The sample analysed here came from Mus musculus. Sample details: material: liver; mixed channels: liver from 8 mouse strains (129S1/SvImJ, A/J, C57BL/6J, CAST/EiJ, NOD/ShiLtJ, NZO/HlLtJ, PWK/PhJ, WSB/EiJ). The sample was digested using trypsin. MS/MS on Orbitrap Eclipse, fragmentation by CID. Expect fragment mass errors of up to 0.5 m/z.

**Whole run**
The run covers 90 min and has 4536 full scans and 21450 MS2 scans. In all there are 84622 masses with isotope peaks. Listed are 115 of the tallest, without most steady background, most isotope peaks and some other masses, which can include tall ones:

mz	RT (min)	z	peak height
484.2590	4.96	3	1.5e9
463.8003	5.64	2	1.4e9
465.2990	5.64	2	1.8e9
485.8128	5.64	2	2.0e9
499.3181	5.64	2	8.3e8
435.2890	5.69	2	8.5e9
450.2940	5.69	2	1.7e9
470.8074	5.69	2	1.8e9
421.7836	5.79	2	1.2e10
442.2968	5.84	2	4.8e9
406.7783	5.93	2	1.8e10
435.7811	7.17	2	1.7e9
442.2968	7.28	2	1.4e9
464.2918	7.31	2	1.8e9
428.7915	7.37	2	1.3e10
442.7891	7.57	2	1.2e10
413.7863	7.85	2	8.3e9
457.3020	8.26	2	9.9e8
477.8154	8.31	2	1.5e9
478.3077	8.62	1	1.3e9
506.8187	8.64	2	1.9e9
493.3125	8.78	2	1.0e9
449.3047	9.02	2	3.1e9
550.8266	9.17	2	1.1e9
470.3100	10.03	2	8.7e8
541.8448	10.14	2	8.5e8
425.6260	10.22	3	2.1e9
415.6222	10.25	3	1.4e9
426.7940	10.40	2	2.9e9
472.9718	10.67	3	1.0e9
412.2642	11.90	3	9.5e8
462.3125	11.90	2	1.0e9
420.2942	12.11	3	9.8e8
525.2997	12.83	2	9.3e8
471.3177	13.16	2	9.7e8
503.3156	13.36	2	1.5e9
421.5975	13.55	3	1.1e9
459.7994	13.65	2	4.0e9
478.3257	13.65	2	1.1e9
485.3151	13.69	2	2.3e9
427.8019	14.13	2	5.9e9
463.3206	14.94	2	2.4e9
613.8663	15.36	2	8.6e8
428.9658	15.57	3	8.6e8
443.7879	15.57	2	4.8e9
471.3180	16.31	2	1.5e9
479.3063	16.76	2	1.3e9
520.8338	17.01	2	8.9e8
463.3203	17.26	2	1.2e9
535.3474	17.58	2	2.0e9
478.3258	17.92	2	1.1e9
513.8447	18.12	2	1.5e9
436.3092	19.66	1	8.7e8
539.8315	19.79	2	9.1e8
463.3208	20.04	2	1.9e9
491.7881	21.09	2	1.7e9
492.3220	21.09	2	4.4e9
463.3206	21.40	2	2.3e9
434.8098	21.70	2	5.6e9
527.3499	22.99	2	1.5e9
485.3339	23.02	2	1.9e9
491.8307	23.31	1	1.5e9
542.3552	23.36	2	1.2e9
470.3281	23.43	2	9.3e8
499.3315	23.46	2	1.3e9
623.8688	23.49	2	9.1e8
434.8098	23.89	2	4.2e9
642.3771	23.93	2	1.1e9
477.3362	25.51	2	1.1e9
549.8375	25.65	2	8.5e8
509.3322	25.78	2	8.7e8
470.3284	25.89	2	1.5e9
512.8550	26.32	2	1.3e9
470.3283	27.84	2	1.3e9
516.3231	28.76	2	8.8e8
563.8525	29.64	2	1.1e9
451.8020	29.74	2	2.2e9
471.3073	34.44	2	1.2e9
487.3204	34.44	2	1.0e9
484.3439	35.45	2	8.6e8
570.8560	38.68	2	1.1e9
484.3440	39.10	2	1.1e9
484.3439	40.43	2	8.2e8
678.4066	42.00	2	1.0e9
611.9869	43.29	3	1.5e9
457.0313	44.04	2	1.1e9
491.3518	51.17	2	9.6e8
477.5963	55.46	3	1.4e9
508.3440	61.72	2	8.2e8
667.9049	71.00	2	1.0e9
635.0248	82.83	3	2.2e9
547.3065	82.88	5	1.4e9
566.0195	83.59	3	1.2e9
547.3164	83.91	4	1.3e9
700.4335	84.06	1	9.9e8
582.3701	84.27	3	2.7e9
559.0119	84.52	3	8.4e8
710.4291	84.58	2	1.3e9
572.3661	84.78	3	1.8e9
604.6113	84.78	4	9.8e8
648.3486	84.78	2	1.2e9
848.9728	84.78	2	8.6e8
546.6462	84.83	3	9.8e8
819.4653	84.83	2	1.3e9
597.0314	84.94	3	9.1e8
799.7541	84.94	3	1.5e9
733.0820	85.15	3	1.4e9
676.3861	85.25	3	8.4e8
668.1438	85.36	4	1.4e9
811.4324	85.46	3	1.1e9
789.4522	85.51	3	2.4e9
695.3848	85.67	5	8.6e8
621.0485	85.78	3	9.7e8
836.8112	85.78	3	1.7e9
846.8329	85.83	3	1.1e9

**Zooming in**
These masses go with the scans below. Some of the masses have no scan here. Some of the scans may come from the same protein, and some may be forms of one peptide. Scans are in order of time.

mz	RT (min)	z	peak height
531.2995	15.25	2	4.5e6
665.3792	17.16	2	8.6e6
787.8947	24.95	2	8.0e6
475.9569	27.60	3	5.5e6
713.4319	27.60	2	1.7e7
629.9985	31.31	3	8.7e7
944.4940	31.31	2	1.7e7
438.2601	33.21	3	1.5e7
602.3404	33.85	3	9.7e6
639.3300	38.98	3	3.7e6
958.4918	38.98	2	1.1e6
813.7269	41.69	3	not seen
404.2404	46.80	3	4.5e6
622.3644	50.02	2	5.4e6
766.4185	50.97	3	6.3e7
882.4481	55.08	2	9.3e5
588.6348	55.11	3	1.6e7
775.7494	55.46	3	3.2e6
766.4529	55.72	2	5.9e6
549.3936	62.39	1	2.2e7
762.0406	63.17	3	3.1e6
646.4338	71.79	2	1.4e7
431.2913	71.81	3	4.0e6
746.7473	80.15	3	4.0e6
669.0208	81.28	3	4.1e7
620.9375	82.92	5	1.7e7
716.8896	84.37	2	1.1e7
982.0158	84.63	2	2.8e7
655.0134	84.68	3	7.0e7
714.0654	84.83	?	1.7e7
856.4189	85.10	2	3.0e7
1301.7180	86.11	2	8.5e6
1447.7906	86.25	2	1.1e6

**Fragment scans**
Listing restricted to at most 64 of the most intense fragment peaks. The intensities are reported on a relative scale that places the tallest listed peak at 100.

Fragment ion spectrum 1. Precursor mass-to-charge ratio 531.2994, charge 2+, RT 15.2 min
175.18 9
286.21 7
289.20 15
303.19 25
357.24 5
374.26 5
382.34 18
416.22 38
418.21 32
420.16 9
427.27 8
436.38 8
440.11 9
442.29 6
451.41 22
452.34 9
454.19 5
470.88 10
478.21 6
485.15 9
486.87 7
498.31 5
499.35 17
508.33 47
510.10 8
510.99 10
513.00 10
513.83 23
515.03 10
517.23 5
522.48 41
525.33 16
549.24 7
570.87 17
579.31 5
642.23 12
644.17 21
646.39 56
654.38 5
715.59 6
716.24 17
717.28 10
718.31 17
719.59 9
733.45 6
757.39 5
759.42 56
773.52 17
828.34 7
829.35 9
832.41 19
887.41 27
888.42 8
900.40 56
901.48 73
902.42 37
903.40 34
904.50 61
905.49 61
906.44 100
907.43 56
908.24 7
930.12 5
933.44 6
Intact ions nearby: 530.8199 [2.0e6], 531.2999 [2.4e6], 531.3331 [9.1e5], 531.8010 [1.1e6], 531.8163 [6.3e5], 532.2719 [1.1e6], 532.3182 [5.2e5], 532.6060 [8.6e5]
Peak labels: {"175.18": "y1", "303.19": "y3", "416.22": "y4", "642.23": "y6", "420.16": "b1", "549.24": "b2", "646.39": "b3", "759.42": "b4", "887.41": "b6", "286.21": "y3-17", "522.48": "prec-18^2+", "888.42": "b6 isotope"}
What it could be:
  (+304.21)-DEPLAGR	90%
From: Sarcosine dehydrogenase, mitochondrial (Sardh, Q99LB7)

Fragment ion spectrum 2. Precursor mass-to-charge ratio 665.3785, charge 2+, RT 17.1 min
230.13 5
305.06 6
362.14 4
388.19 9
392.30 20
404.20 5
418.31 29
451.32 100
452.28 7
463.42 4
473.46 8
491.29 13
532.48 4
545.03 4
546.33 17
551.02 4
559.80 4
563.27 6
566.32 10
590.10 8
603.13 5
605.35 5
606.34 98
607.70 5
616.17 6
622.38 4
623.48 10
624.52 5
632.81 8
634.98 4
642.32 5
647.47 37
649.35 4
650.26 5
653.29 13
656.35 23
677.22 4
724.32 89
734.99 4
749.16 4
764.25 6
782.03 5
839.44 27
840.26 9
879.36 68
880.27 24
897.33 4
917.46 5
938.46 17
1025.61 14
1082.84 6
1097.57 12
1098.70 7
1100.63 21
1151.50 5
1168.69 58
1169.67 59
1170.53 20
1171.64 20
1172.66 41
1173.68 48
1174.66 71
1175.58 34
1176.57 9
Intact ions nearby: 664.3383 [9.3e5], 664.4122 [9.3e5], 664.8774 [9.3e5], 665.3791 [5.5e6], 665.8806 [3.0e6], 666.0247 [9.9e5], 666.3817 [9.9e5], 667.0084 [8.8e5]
Peak labels: {"451.32": "y1", "724.32": "y4", "839.44": "y5", "938.46": "y6", "392.30": "b1", "491.29": "b2", "606.34": "b3", "879.36": "b6", "463.42": "a2", "656.35": "prec-18^2+", "452.28": "y1 isotope", "840.26": "y5 isotope", "880.27": "b6 isotope"}
What it could be:
  (+304.21)-SVDEGSK(+304.21)	90%
From: USP6 N-terminal-like protein (Usp6nl, Q80XC3) (or a close relative)

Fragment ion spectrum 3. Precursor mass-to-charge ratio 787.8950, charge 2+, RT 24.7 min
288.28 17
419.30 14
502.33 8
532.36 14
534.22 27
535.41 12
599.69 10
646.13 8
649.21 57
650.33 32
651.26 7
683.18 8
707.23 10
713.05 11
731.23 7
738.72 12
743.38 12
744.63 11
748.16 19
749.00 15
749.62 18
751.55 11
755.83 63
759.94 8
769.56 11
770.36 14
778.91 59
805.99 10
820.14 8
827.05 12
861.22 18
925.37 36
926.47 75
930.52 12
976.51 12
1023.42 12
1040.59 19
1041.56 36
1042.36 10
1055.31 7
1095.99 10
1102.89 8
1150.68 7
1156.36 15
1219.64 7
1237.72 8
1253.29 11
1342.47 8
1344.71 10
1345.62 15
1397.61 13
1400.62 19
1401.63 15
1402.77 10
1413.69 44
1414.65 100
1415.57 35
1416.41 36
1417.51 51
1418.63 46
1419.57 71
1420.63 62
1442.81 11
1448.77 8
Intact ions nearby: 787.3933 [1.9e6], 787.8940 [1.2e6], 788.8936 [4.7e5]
Peak labels: {"827.05": "y6", "926.47": "y7", "1055.31": "y8", "649.21": "b3", "748.16": "b4", "1253.29": "b8", "1400.62": "b9", "502.33": "b2-18", "731.23": "b4-17", "778.91": "prec-18^2+", "650.33": "b3 isotope", "1401.63": "b9 isotope"}
What it could be:
  (+304.21)-TNEVTM(+15.99)QEFR	70%
  (+304.21)-NDDVINSSSYR as its M+1 isotope	10%
More than one peptide fits the precursor and some of the fragments.
From: Fibrous sheath CABYR-binding protein (Fscb, A1EGX6), if the peptide is right

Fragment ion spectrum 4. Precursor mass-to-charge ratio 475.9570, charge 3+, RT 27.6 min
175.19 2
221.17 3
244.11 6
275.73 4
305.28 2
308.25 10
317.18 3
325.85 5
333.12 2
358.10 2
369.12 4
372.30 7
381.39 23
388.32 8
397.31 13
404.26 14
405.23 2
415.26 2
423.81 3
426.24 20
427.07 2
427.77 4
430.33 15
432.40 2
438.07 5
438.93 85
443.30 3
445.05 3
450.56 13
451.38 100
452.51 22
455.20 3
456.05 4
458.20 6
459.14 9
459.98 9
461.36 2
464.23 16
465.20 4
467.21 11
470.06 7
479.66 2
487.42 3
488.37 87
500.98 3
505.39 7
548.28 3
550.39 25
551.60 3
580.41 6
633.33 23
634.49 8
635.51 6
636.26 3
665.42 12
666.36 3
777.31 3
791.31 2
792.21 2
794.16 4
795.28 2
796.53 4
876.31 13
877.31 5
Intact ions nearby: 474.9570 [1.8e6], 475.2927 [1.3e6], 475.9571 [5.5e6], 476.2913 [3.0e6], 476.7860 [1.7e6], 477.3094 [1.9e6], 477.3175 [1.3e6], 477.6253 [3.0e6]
Peak labels: {"451.38": "y1", "550.39": "y2", "665.42": "y3", "397.31": "y4^2+", "461.36": "y5^2+", "404.26": "b1", "505.39": "b2", "633.33": "b3", "381.39": "b4^2+", "876.31": "b5", "438.93": "b5^2+", "488.37": "b6^2+", "388.32": "y4-18^2+", "405.23": "b1 isotope", "452.51": "y1 isotope", "634.49": "b3 isotope", "666.36": "y3 isotope", "877.31": "b5 isotope"}
What it could be:
  (+304.21)-VTQQDVK(+304.21)	99%
From: Radixin (Rdx, P26043)

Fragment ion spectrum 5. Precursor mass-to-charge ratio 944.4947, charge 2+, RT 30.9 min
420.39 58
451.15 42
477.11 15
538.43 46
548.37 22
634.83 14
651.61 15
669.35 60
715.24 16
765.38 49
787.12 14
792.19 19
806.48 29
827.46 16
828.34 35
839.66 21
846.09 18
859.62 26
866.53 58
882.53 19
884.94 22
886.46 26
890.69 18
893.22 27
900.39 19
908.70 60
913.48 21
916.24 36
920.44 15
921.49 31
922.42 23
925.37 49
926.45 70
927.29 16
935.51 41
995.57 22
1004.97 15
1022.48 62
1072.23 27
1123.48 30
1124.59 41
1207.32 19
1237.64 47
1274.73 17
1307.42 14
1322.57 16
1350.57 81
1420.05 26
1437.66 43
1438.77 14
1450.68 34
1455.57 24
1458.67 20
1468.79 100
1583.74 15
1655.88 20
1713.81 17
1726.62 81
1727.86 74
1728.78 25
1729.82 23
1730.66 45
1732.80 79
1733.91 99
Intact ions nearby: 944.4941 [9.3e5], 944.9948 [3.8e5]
Peak labels: {"451.15": "y1", "538.43": "y2", "651.61": "y3", "765.38": "y4", "866.53": "y5", "995.57": "y6", "1124.59": "y7", "1468.79": "y11", "420.39": "b1", "477.11": "b2", "548.37": "b3", "893.22": "b6", "1022.48": "b7", "1123.48": "b8", "1237.64": "b9", "1350.57": "b10", "1437.66": "b11", "1322.57": "a10 or y9-18", "935.51": "prec-18^2+", "1438.77": "b11 isotope"}
What it could be:
  (+304.21)-DGASEEETNLSK(+304.21)	99%
From: Carboxylesterase 1D (Ces1d, Q8VCT4)

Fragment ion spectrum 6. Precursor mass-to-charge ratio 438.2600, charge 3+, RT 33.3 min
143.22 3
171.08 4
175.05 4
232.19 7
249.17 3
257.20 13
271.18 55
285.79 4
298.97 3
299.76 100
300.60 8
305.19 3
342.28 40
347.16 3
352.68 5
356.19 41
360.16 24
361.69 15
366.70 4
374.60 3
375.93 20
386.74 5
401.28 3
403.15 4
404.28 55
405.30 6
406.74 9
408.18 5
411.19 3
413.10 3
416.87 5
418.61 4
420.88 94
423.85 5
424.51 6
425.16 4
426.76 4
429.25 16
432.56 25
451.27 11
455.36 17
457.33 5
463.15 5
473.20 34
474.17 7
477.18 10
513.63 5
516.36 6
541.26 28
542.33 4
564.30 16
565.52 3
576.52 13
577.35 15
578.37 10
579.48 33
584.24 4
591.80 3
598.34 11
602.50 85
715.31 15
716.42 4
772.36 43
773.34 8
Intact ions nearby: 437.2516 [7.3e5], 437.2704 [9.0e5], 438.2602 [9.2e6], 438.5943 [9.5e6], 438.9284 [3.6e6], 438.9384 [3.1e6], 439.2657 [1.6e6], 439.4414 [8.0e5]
Peak labels: {"175.05": "y1", "232.19": "y2", "360.16": "y3", "473.20": "y4", "715.31": "y6", "772.36": "y7", "386.74": "y7^2+", "455.36": "y8^2+", "404.28": "b1", "271.18": "b2^2+", "598.34": "b3", "299.76": "b3^2+", "356.19": "b4^2+", "420.88": "b5^2+", "477.18": "b6^2+", "541.26": "b2 or b7^2+", "432.56": "prec-18^3+", "405.30": "b1 isotope", "474.17": "y4 isotope", "716.42": "y6 isotope", "773.34": "y7 isotope"}
What it could be:
  (+304.21)-VHGLEIQGR	99%
From: Mitochondrial amidoxime-reducing component 1 (Mtarc1, Q9CW42)

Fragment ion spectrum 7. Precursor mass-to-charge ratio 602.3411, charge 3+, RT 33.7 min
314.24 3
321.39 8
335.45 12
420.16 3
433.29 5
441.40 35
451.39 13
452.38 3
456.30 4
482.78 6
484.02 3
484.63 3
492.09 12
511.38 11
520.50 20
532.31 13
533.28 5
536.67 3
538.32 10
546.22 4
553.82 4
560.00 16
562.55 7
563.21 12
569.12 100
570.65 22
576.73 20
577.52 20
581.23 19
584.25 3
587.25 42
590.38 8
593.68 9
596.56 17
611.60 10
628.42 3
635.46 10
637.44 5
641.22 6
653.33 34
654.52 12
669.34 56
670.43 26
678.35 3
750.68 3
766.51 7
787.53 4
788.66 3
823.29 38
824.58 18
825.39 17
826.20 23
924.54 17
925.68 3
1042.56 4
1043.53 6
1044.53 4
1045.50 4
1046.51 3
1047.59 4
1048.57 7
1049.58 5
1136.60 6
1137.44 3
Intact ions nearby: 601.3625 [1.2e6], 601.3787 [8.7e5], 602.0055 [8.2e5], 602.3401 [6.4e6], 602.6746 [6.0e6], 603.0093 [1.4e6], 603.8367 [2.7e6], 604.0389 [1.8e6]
Peak labels: {"451.39": "y1", "538.32": "y2", "653.33": "y3", "823.29": "y5", "924.54": "y6", "1136.60": "y8", "569.12": "y8^2+", "637.44": "y9^2+", "532.31": "b2", "669.34": "b3", "335.45": "b3^2+", "441.40": "b5^2+", "492.09": "b6^2+", "576.73": "b8^2+", "560.00": "y8-18^2+", "511.38": "b7-18^2+ or y7-18^2+", "520.50": "y7^2+ or b7^2+", "596.56": "prec-18^3+", "452.38": "y1 isotope", "533.28": "b2 isotope", "654.52": "y3 isotope", "670.43": "b3 isotope", "925.68": "y6 isotope", "1137.44": "y8 isotope"}
What it could be:
  (+304.21)-QVHPDTGIS(+27.99)SK(+304.21)	85%
From: Histone H2B type 1-C/E/G (H2bc4, Q6ZWY9) (or a close relative)

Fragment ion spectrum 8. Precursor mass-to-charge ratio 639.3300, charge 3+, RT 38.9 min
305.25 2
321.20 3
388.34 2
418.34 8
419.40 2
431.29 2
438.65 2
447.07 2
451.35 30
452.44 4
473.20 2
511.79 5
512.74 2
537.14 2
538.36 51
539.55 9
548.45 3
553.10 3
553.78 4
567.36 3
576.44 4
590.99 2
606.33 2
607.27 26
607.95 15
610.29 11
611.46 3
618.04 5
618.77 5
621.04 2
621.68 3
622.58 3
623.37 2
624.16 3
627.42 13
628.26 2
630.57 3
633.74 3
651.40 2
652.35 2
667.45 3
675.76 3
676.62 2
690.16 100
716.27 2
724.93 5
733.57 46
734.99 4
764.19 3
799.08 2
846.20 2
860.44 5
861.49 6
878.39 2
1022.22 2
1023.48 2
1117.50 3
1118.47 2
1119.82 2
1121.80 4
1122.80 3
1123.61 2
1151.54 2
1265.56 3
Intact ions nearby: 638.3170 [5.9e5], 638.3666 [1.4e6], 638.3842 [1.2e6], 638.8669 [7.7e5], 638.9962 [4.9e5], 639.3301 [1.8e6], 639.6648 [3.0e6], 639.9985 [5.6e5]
Relative to scan 5, the neutral mass is about 27.99 Da heavier. Shared peaks include that scan's b3, y1, y2 and y3. Shifted by that mass: scan 5's b8 to 1151.54, b9 to 1265.56.
Peak labels: {"451.35": "y1", "538.36": "y2", "651.40": "y3", "548.45": "b3", "511.79": "b7^2+", "1151.54": "b8", "576.44": "b8^2+", "1265.56": "b9", "690.16": "b10^2+", "733.57": "b11^2+", "607.27": "a4", "452.44": "y1 isotope", "539.55": "y2 isotope"}
What it could be:
  (+304.21)-DGASEEET(+27.99)NLSK(+304.21)	85%
From: Carboxylesterase 1D (Ces1d, Q8VCT4)

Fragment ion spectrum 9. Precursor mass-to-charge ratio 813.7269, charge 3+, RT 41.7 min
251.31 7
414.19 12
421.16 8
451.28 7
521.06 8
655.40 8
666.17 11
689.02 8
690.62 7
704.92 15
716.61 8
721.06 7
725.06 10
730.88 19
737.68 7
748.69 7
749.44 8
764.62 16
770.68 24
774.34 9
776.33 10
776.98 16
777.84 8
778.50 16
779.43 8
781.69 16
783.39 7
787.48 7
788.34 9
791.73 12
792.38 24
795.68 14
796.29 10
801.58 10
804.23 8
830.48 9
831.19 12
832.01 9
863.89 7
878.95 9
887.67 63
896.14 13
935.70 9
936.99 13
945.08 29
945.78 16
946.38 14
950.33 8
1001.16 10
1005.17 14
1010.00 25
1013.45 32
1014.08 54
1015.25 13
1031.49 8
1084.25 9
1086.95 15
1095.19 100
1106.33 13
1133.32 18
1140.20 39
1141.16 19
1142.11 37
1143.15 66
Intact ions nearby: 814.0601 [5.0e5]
Peak labels: {"421.16": "y3", "778.50": "y6", "830.48": "y11^2+", "887.67": "y12^2+", "945.08": "y13^2+", "1013.45": "y14^2+", "1095.19": "y15^2+", "776.33": "y16^3+", "251.31": "b2", "414.19": "b3", "666.17": "b5", "774.34": "b10^2+", "896.14": "b12^2+", "945.78": "b13^2+", "1010.00": "b14^2+", "1133.32": "b16^2+", "1001.16": "b14-18^2+", "779.43": "y6 isotope"}
What it could be:
  (+42.01)-AHYHDNYGK(+304.21)NDEVEFVR	99%
From: Uricase (Uox, P25688)

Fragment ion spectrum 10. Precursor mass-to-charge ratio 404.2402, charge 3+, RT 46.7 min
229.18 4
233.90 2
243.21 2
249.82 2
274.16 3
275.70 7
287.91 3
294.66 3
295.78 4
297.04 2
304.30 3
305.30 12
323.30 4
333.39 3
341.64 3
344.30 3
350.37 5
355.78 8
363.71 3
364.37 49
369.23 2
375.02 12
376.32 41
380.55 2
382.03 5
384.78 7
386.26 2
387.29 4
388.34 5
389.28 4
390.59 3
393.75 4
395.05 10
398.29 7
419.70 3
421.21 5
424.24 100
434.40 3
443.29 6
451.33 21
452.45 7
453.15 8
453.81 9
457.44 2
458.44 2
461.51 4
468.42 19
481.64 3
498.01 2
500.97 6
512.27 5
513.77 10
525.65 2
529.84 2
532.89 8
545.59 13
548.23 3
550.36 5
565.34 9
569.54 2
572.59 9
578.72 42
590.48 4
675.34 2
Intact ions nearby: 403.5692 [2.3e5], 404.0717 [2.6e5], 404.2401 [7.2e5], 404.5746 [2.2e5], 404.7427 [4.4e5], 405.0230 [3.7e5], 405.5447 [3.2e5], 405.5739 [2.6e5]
Peak labels: none
What it could be: no peptide assigned

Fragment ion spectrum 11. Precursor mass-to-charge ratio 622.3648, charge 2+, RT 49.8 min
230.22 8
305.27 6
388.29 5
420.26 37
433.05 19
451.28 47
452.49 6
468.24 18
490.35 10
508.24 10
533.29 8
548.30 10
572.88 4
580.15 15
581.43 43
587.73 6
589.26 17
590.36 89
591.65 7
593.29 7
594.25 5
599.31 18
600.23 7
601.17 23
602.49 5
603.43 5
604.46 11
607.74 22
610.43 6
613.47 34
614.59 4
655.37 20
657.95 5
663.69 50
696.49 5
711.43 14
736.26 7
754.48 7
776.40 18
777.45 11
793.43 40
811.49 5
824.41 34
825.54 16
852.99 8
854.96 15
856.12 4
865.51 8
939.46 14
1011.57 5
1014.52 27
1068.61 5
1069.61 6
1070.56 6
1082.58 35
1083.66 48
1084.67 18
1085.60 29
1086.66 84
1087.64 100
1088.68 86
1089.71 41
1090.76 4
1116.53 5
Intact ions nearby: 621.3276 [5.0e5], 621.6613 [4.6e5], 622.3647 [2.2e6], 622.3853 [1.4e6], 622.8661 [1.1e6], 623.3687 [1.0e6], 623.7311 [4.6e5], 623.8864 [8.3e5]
Peak labels: {"451.28": "y3", "508.24": "y4", "655.37": "y5", "811.49": "y6", "589.26": "b2", "793.43": "b4", "1069.61": "b6", "776.40": "b4-17", "613.47": "prec-18^2+", "777.45": "b4-17 isotope"}
What it could be:
  (+304.21)-QRFGIYR	65%
From: Ubiquinol-cytochrome c reductase complex assembly factor 5 (Uqcc5, Q8C1Q6), if the peptide is right

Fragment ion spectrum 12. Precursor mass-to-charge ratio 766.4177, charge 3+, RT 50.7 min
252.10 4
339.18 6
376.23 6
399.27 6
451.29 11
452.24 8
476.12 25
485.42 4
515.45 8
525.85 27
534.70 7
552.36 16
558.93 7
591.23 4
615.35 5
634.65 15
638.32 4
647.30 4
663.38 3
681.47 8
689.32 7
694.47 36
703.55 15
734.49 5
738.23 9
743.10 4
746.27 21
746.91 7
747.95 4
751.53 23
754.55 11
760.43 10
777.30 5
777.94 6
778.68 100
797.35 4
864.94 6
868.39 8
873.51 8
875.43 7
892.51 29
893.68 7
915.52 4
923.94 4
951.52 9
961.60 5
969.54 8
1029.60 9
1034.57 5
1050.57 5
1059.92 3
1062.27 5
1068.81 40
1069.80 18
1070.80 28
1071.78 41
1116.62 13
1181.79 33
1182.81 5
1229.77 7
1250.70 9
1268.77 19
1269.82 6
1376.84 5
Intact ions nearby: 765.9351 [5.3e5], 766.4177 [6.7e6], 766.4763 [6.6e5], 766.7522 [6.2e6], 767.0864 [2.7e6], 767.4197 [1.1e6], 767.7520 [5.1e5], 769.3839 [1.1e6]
Peak labels: {"451.29": "y1", "552.36": "y2", "681.47": "y3", "778.68": "y4", "892.51": "y5", "1029.60": "y6", "515.45": "y6^2+", "1116.62": "y7", "558.93": "y7^2+", "1229.77": "y8", "615.35": "y8^2+", "961.60": "y15^2+", "376.23": "b1", "797.35": "b5", "868.39": "b6", "969.54": "b7", "1068.81": "b8", "1181.79": "b9", "1268.77": "b10", "703.55": "b11^2+", "873.51": "b14^2+", "923.94": "b15^2+", "663.38": "y3-18", "951.52": "b7-18", "1050.57": "b8-18", "525.85": "b8-18^2+", "1250.70": "b10-18", "694.47": "b11-18^2+", "634.65": "b4 or b10^2+", "893.68": "y5 isotope", "1069.80": "b8 isotope", "1182.81": "b9 isotope", "1269.82": "b10 isotope"}
What it could be:
  (+304.21)-ASGNYATVISHNPETK(+304.21)	99%
From: Large ribosomal subunit protein uL2 (Rpl8, P62918)

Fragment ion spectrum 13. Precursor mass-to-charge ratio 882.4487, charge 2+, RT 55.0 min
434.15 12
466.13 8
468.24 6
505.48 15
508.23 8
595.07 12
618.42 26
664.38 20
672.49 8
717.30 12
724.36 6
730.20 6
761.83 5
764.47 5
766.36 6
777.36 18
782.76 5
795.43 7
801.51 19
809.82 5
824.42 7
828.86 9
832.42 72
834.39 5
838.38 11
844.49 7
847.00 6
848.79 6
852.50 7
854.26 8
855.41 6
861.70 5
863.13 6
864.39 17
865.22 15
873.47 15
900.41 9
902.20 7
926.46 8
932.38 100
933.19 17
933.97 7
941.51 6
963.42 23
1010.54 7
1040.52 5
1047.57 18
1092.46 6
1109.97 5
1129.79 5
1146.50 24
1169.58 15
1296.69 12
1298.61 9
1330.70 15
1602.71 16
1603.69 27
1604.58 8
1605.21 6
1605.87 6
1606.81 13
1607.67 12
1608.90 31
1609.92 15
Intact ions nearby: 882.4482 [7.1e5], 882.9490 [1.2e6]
Peak labels: {"466.13": "y4", "595.07": "y5", "724.36": "y6", "795.43": "y7", "932.38": "y8", "1047.57": "y9", "1146.50": "y10", "1330.70": "y12", "434.15": "b1", "505.48": "b2", "618.42": "b3", "717.30": "b4", "832.42": "b5", "1040.52": "b7", "1169.58": "b8", "1298.61": "b9", "777.36": "y7-18", "941.51": "a6", "873.47": "prec-18^2+", "933.19": "y8 isotope"}
What it could be:
  (+304.21)-EALVDHAEEFSGR	99%
From: Cytochrome P450 2A12 (Cyp2a12, P56593)

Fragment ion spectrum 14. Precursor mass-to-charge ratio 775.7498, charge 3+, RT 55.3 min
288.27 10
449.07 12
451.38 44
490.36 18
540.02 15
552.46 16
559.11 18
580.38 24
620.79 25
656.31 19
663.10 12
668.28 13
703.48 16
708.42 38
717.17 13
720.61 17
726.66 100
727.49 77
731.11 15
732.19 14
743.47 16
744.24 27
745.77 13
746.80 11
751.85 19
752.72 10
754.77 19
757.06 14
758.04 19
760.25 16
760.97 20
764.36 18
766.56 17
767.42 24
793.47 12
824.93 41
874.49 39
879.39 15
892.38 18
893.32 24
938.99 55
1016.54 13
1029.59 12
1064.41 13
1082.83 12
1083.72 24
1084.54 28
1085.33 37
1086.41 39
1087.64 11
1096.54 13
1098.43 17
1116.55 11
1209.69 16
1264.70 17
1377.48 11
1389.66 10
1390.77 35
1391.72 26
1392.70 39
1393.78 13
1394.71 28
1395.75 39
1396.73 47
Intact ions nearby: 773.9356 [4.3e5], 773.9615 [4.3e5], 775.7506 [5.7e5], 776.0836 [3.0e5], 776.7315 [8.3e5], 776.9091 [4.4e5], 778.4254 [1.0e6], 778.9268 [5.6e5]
Peak labels: {"451.38": "y1", "552.46": "y2", "892.38": "y5", "1029.59": "y6", "1116.55": "y7", "1096.54": "b8", "1209.69": "b9", "879.39": "b6-17", "540.02": "b8-18^2+", "708.42": "b11-18^2+"}
What it could be:
  (+304.21)-AS(+27.99)GNYATVISHNPETK(+304.21)	35%
From: Large ribosomal subunit protein uL2 (Rpl8, P62918), if the peptide is right

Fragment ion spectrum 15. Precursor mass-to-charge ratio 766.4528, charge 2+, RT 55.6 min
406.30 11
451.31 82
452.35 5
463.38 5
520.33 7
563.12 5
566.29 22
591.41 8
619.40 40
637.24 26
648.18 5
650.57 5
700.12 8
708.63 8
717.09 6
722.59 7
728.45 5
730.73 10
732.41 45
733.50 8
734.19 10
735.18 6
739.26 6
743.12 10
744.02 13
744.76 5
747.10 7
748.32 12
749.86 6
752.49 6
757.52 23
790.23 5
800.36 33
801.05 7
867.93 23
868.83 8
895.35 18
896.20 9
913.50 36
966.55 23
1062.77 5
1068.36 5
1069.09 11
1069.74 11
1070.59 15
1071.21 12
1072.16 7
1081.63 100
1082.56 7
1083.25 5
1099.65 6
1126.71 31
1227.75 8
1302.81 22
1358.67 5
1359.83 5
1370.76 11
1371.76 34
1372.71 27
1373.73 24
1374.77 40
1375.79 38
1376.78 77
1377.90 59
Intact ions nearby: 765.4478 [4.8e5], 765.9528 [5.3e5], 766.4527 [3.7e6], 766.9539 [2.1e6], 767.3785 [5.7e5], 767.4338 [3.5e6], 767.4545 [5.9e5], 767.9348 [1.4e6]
Peak labels: {"451.31": "y1", "566.29": "y2", "637.24": "y3", "800.36": "y4", "913.50": "y5", "1069.74": "y7", "1126.71": "y8", "406.30": "b1", "463.38": "b2", "520.33": "b3", "619.40": "b4", "732.41": "b5", "895.35": "b6", "966.55": "b7", "1081.63": "b8", "591.41": "a4", "757.52": "prec-18^2+", "452.35": "y1 isotope", "733.50": "b5 isotope", "896.20": "b6 isotope", "1082.56": "b8 isotope"}
What it could be:
  (+304.21)-TGGVLYADK(+304.21)	99%
From: Peroxisomal sarcosine oxidase (Pipox, Q9D826)

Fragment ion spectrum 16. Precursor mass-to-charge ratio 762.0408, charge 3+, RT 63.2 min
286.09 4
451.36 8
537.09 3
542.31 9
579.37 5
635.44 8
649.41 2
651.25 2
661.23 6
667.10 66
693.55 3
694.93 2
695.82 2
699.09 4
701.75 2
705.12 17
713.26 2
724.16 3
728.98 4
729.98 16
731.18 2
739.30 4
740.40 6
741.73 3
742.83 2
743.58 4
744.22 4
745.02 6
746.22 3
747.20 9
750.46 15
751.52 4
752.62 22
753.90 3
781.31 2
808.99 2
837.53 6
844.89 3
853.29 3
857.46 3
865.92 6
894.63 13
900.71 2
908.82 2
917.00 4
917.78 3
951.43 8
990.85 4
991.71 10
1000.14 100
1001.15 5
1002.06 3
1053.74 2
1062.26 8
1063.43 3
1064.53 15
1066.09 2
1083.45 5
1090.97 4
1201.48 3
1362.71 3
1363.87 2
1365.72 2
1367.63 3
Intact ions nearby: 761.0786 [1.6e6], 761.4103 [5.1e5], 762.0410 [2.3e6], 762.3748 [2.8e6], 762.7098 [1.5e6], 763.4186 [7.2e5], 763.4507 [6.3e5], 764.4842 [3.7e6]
Peak labels: {"451.36": "y1", "579.37": "y2", "857.46": "y4", "1083.45": "y6", "542.31": "y6^2+", "752.62": "y9^2+", "808.99": "y10^2+", "837.53": "y11^2+", "865.92": "y12^2+", "894.63": "y13^2+", "951.43": "y14^2+", "1000.14": "y15^2+", "667.10": "y15^3+", "286.09": "b3", "781.31": "b9", "1201.48": "b12", "651.25": "b8-17", "705.12": "y16^3+ or b14-18^2+"}
What it could be:
  NGNPNGGGLPHWPEYDQK(+304.21)	99%
From: Carboxylesterase 1D (Ces1d, Q8VCT4)

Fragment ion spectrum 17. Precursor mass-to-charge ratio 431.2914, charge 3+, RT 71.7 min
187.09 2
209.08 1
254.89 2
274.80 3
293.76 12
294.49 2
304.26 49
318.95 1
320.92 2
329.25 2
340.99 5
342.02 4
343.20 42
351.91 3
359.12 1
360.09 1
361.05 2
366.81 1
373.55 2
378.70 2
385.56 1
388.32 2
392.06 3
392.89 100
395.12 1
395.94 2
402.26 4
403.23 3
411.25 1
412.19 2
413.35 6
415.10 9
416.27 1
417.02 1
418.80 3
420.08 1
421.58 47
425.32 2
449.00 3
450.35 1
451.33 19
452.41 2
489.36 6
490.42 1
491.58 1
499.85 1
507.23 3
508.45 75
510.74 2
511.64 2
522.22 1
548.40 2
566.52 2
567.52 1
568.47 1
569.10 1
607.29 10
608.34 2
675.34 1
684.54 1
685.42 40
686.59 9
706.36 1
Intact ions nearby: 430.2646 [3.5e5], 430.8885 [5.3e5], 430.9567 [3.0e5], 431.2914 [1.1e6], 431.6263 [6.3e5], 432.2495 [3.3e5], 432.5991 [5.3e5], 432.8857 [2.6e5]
Peak labels: {"451.33": "y1", "508.45": "y2", "607.29": "y3", "304.26": "y3^2+", "402.26": "y5^2+", "489.36": "b2", "293.76": "b3^2+", "685.42": "b4", "343.20": "b4^2+", "392.89": "b5^2+", "421.58": "b6^2+", "452.41": "y1 isotope", "490.42": "b2 isotope", "608.34": "y3 isotope", "686.59": "b4 isotope"}
What it could be:
  (+304.21)-LAPVVGK(+304.21)	99%
From: Peroxisomal sarcosine oxidase (Pipox, Q9D826)

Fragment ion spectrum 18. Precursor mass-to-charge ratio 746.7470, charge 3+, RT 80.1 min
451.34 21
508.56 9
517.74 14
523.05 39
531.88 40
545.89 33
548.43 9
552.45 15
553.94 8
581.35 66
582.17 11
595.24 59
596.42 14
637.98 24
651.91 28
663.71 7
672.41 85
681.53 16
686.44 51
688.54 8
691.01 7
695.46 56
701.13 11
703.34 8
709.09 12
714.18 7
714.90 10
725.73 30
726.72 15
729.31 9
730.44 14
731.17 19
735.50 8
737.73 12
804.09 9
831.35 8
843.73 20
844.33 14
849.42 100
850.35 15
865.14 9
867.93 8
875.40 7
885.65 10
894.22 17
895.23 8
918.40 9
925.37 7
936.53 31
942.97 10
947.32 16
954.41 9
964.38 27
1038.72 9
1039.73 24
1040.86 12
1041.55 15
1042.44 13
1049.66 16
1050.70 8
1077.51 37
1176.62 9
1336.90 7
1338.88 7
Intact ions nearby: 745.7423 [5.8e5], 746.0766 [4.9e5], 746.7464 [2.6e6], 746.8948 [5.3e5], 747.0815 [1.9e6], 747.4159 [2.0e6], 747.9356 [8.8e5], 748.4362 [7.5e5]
Peak labels: {"451.34": "y1", "552.45": "y2", "681.53": "y3", "849.42": "y5", "964.38": "y6", "1077.51": "y7", "1176.62": "y8", "701.13": "y10^2+", "548.43": "y12^3+", "925.37": "b6", "531.88": "b7^2+", "581.35": "b8^2+", "637.98": "b9^2+", "695.46": "b10^2+", "843.73": "b13^2+", "831.35": "y5-18", "523.05": "b7-18^2+", "686.44": "b10-18^2+", "885.65": "b14-18^2+"}
What it could be:
  (+304.21)-AYGIESHVLS(+27.99)PAETK(+304.21)	60%
  (+304.21)-AYGIES(+27.99)HVLSPAETK(+304.21)	10%
The peaks do not settle the modification site.
From: Sarcosine dehydrogenase, mitochondrial (Sardh, Q99LB7), if the peptide is right

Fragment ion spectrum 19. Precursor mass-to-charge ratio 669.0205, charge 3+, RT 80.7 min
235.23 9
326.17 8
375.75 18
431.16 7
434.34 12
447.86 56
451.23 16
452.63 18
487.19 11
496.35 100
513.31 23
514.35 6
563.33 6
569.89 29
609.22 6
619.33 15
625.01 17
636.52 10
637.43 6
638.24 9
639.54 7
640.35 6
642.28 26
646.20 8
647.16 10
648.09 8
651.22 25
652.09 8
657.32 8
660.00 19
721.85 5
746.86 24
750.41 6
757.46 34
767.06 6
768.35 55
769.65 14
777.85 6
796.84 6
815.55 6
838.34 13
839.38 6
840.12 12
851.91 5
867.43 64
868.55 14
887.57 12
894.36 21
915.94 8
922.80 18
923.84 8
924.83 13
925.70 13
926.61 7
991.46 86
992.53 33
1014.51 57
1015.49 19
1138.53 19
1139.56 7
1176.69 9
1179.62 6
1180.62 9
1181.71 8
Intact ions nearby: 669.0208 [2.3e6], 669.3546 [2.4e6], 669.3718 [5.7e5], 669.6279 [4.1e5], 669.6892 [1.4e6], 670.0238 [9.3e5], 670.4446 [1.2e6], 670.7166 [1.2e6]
Peak labels: {"513.31": "y5", "642.28": "y6", "757.46": "y7", "894.36": "y8", "447.86": "y8^2+", "991.46": "y9", "496.35": "y9^2+", "1138.53": "y10", "569.89": "y10^2+", "619.33": "y11^2+", "768.35": "b4", "867.43": "b5", "434.34": "b5^2+", "1014.51": "b6", "625.01": "b8^2+", "746.86": "b10^2+", "851.91": "b12^2+", "887.57": "b13^2+", "915.94": "b14^2+", "487.19": "y9-18^2+", "660.00": "y12-18^2+", "651.22": "b3-18", "750.41": "b4-18", "514.35": "y5 isotope", "652.09": "b3-18 isotope", "868.55": "b5 isotope", "992.53": "y9 isotope", "1015.49": "b6 isotope", "1139.56": "y10 isotope"}
What it could be:
  (+304.21)-NYSVVFPHDEPLAGR	99%
From: Sarcosine dehydrogenase, mitochondrial (Sardh, Q99LB7)

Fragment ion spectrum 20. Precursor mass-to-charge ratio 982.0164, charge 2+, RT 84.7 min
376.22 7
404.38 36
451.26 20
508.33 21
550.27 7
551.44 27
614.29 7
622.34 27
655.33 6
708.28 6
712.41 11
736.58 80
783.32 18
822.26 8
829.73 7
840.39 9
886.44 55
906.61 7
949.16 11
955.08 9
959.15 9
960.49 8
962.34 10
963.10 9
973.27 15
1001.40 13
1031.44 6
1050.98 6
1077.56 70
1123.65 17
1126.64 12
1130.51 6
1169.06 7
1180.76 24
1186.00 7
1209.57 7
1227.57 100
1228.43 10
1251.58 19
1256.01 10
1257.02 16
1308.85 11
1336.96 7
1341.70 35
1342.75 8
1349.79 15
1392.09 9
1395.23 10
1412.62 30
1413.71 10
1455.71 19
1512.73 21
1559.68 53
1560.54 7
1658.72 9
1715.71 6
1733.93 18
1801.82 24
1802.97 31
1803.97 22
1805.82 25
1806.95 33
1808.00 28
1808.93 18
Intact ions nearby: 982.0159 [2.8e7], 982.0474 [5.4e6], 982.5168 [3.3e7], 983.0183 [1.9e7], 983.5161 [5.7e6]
Peak labels: {"451.26": "y1", "508.33": "y2", "655.33": "y3", "712.41": "y4", "783.32": "y5", "886.44": "y6", "1001.40": "y7", "1130.51": "y8", "1227.57": "y9", "614.29": "y9^2+", "1341.70": "y10", "1412.62": "y11", "1559.68": "y12", "404.38": "b1", "551.44": "b2", "622.34": "b3", "736.58": "b4", "962.34": "b6", "1077.56": "b7", "1180.76": "b8", "1251.58": "b9", "1308.85": "b10", "1455.71": "b11", "1512.73": "b12", "1209.57": "y9-18", "376.22": "a1", "708.28": "a4", "973.27": "prec-18^2+", "1228.43": "y9 isotope", "1342.75": "y10 isotope", "1413.71": "y11 isotope", "1560.54": "y12 isotope"}
What it could be:
  (+304.21)-VFANPEDCAGFGK(+304.21)	99%
From: Microsomal glutathione S-transferase 1 (Mgst1, Q91VS7)

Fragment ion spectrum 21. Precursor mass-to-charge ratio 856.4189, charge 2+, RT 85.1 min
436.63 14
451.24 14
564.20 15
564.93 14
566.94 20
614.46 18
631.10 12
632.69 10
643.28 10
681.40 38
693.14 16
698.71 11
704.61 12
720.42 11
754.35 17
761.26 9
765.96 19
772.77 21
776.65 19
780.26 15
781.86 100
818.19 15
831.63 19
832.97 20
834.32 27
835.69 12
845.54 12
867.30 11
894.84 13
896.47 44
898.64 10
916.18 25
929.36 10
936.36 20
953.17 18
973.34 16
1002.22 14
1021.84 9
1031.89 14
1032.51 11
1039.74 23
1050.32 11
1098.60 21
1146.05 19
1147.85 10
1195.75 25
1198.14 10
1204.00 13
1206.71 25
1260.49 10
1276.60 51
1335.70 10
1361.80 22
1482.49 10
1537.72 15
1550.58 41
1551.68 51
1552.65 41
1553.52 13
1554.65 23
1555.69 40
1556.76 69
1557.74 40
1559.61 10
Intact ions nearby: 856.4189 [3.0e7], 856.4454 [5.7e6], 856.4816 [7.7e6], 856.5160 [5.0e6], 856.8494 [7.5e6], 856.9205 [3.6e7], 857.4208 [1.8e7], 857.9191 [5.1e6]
Peak labels: {"693.14": "y6", "780.26": "y7", "867.30": "y8", "1276.60": "y11", "845.54": "b4", "1537.72": "b11"}
What it could be:
  (+304.21)-MMFMSSATAFQR	90%
From: Microsomal glutathione S-transferase 1 (Mgst1, Q91VS7)

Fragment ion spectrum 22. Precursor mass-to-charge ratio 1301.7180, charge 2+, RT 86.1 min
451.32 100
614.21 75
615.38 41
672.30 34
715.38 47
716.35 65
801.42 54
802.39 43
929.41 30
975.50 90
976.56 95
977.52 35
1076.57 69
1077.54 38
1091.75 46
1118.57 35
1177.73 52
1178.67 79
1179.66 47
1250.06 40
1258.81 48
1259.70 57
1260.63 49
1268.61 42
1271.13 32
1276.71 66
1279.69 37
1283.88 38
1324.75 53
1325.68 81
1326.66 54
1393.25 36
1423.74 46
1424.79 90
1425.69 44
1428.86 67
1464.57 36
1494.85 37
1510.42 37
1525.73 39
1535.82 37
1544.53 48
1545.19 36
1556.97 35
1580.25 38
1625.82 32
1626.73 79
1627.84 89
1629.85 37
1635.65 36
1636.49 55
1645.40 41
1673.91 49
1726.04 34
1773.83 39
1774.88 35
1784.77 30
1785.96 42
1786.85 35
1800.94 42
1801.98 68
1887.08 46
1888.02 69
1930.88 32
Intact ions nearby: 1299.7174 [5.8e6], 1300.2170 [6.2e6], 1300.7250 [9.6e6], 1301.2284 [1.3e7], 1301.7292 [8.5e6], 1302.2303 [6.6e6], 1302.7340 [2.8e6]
Peak labels: {"451.32": "y1", "715.38": "y3", "975.50": "y5", "1177.73": "y7", "1324.75": "y8", "1423.74": "y9", "1091.75": "y17^2+", "672.30": "b4", "801.42": "b5", "929.41": "b7", "1076.57": "b8", "1276.71": "b10", "1625.82": "b13", "1077.54": "b8 isotope"}
What it could be:
  (+304.21)-NGPVEGAFTVFSDFLTYK(+304.21) as its M+2 isotope	80%
  (+304.21)-N(+0.98)GPVEGAFTVFSDFLTYK(+304.21) as its M+1 isotope	10%
Either deamidation, or the instrument picked a heavier isotope.
From: Cathepsin B (Ctsb, P10605)

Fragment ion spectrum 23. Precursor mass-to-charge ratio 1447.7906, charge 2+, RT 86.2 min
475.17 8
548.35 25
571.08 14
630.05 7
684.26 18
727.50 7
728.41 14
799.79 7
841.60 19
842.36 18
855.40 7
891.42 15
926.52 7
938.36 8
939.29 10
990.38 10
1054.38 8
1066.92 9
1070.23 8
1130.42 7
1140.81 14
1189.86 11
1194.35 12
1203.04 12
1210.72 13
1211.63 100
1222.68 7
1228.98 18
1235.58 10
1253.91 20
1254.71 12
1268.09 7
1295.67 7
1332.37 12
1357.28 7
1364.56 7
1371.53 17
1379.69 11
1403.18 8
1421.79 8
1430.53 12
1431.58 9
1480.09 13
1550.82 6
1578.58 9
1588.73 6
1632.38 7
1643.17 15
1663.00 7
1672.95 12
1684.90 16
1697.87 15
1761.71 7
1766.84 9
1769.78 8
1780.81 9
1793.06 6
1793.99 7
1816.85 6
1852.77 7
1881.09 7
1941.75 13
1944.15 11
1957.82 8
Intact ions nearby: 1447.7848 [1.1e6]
Peak labels: {"571.08": "y5", "684.26": "y6", "926.52": "y8", "1210.72": "y20^2+", "475.17": "b2", "855.40": "b5", "1684.90": "y14-17"}
What it could be:
  (+304.21)-GLPPWPQLNQLEQYLEIGLEPR	60%
From: Carboxylesterase 3A (Ces3a, Q63880), if the peptide is right

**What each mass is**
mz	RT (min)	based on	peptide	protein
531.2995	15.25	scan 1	(+304.21)-DEPLAGR	Sardh
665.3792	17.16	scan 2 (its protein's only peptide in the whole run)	(+304.21)-SVDEGSK(+304.21)	Usp6nl (or a close relative) (rests on one peptide)
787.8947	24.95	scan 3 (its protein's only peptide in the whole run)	(+304.21)-TNEVTM(+15.99)QEFR (uncertain)	Fscb, if the peptide is right (rests on one peptide)
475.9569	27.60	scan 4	(+304.21)-VTQQDVK(+304.21)	Rdx
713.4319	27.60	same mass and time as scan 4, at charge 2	(+304.21)-VTQQDVK(+304.21)	Rdx
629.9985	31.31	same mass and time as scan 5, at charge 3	(+304.21)-DGASEEETNLSK(+304.21)	Ces1d
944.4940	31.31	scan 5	(+304.21)-DGASEEETNLSK(+304.21)	Ces1d
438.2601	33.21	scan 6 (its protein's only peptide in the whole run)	(+304.21)-VHGLEIQGR	Mtarc1 (rests on one peptide)
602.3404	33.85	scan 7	(+304.21)-QVHPDTGIS(+27.99)SK(+304.21)	H2bc4 (or a close relative)
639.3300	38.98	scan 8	(+304.21)-DGASEEET(+27.99)NLSK(+304.21)	Ces1d
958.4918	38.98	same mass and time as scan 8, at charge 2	(+304.21)-DGASEEET(+27.99)NLSK(+304.21)	Ces1d
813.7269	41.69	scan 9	(+42.01)-AHYHDNYGK(+304.21)NDEVEFVR	Uox
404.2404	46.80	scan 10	unknown	-
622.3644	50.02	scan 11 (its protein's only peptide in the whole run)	(+304.21)-QRFGIYR (uncertain)	Uqcc5, if the peptide is right (rests on one peptide)
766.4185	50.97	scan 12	(+304.21)-ASGNYATVISHNPETK(+304.21)	Rpl8
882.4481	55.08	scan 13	(+304.21)-EALVDHAEEFSGR	Cyp2a12
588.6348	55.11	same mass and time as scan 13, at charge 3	(+304.21)-EALVDHAEEFSGR	Cyp2a12
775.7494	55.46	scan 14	(+304.21)-AS(+27.99)GNYATVISHNPETK(+304.21) (only a guess)	Rpl8, if the peptide is right
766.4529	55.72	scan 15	(+304.21)-TGGVLYADK(+304.21)	Pipox
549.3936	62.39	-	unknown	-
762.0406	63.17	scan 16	NGNPNGGGLPHWPEYDQK(+304.21)	Ces1d
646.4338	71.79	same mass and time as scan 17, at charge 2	(+304.21)-LAPVVGK(+304.21)	Pipox
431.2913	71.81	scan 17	(+304.21)-LAPVVGK(+304.21)	Pipox
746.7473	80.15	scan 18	(+304.21)-AYGIESHVLS(+27.99)PAETK(+304.21) (uncertain)	Sardh, if the peptide is right
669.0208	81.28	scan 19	(+304.21)-NYSVVFPHDEPLAGR	Sardh
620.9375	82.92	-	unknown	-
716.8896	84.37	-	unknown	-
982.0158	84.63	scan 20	(+304.21)-VFANPEDCAGFGK(+304.21)	Mgst1
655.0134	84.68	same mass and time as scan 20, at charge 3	(+304.21)-VFANPEDCAGFGK(+304.21)	Mgst1
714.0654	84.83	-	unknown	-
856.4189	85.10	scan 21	(+304.21)-MMFMSSATAFQR	Mgst1
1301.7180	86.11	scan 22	(+304.21)-NGPVEGAFTVFSDFLTYK(+304.21) as its M+2 isotope (uncertain)	Ctsb
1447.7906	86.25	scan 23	(+304.21)-GLPPWPQLNQLEQYLEIGLEPR (uncertain)	Ces3a, if the peptide is right

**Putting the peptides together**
- Scans 1 and 19: 2 peptides of Sarcosine dehydrogenase, mitochondrial (Sardh, Q99LB7). These scans cover residues 468-482 of its 919 residues. Scan 18 may belong here too.
- Scans 5, 8 and 16: 2 peptides of Carboxylesterase 1D (Ces1d, Q8VCT4). These scans cover residues 481-492 and 504-521 of its 565 residues.
- Scans 15 and 17: 2 peptides of Peroxisomal sarcosine oxidase (Pipox, Q9D826). These scans cover residues 145-153 and 353-359 of its 390 residues.
- Scans 20 and 21: 2 peptides of Microsomal glutathione S-transferase 1 (Mgst1, Q91VS7). These scans cover residues 27-38 and 43-55 of its 155 residues.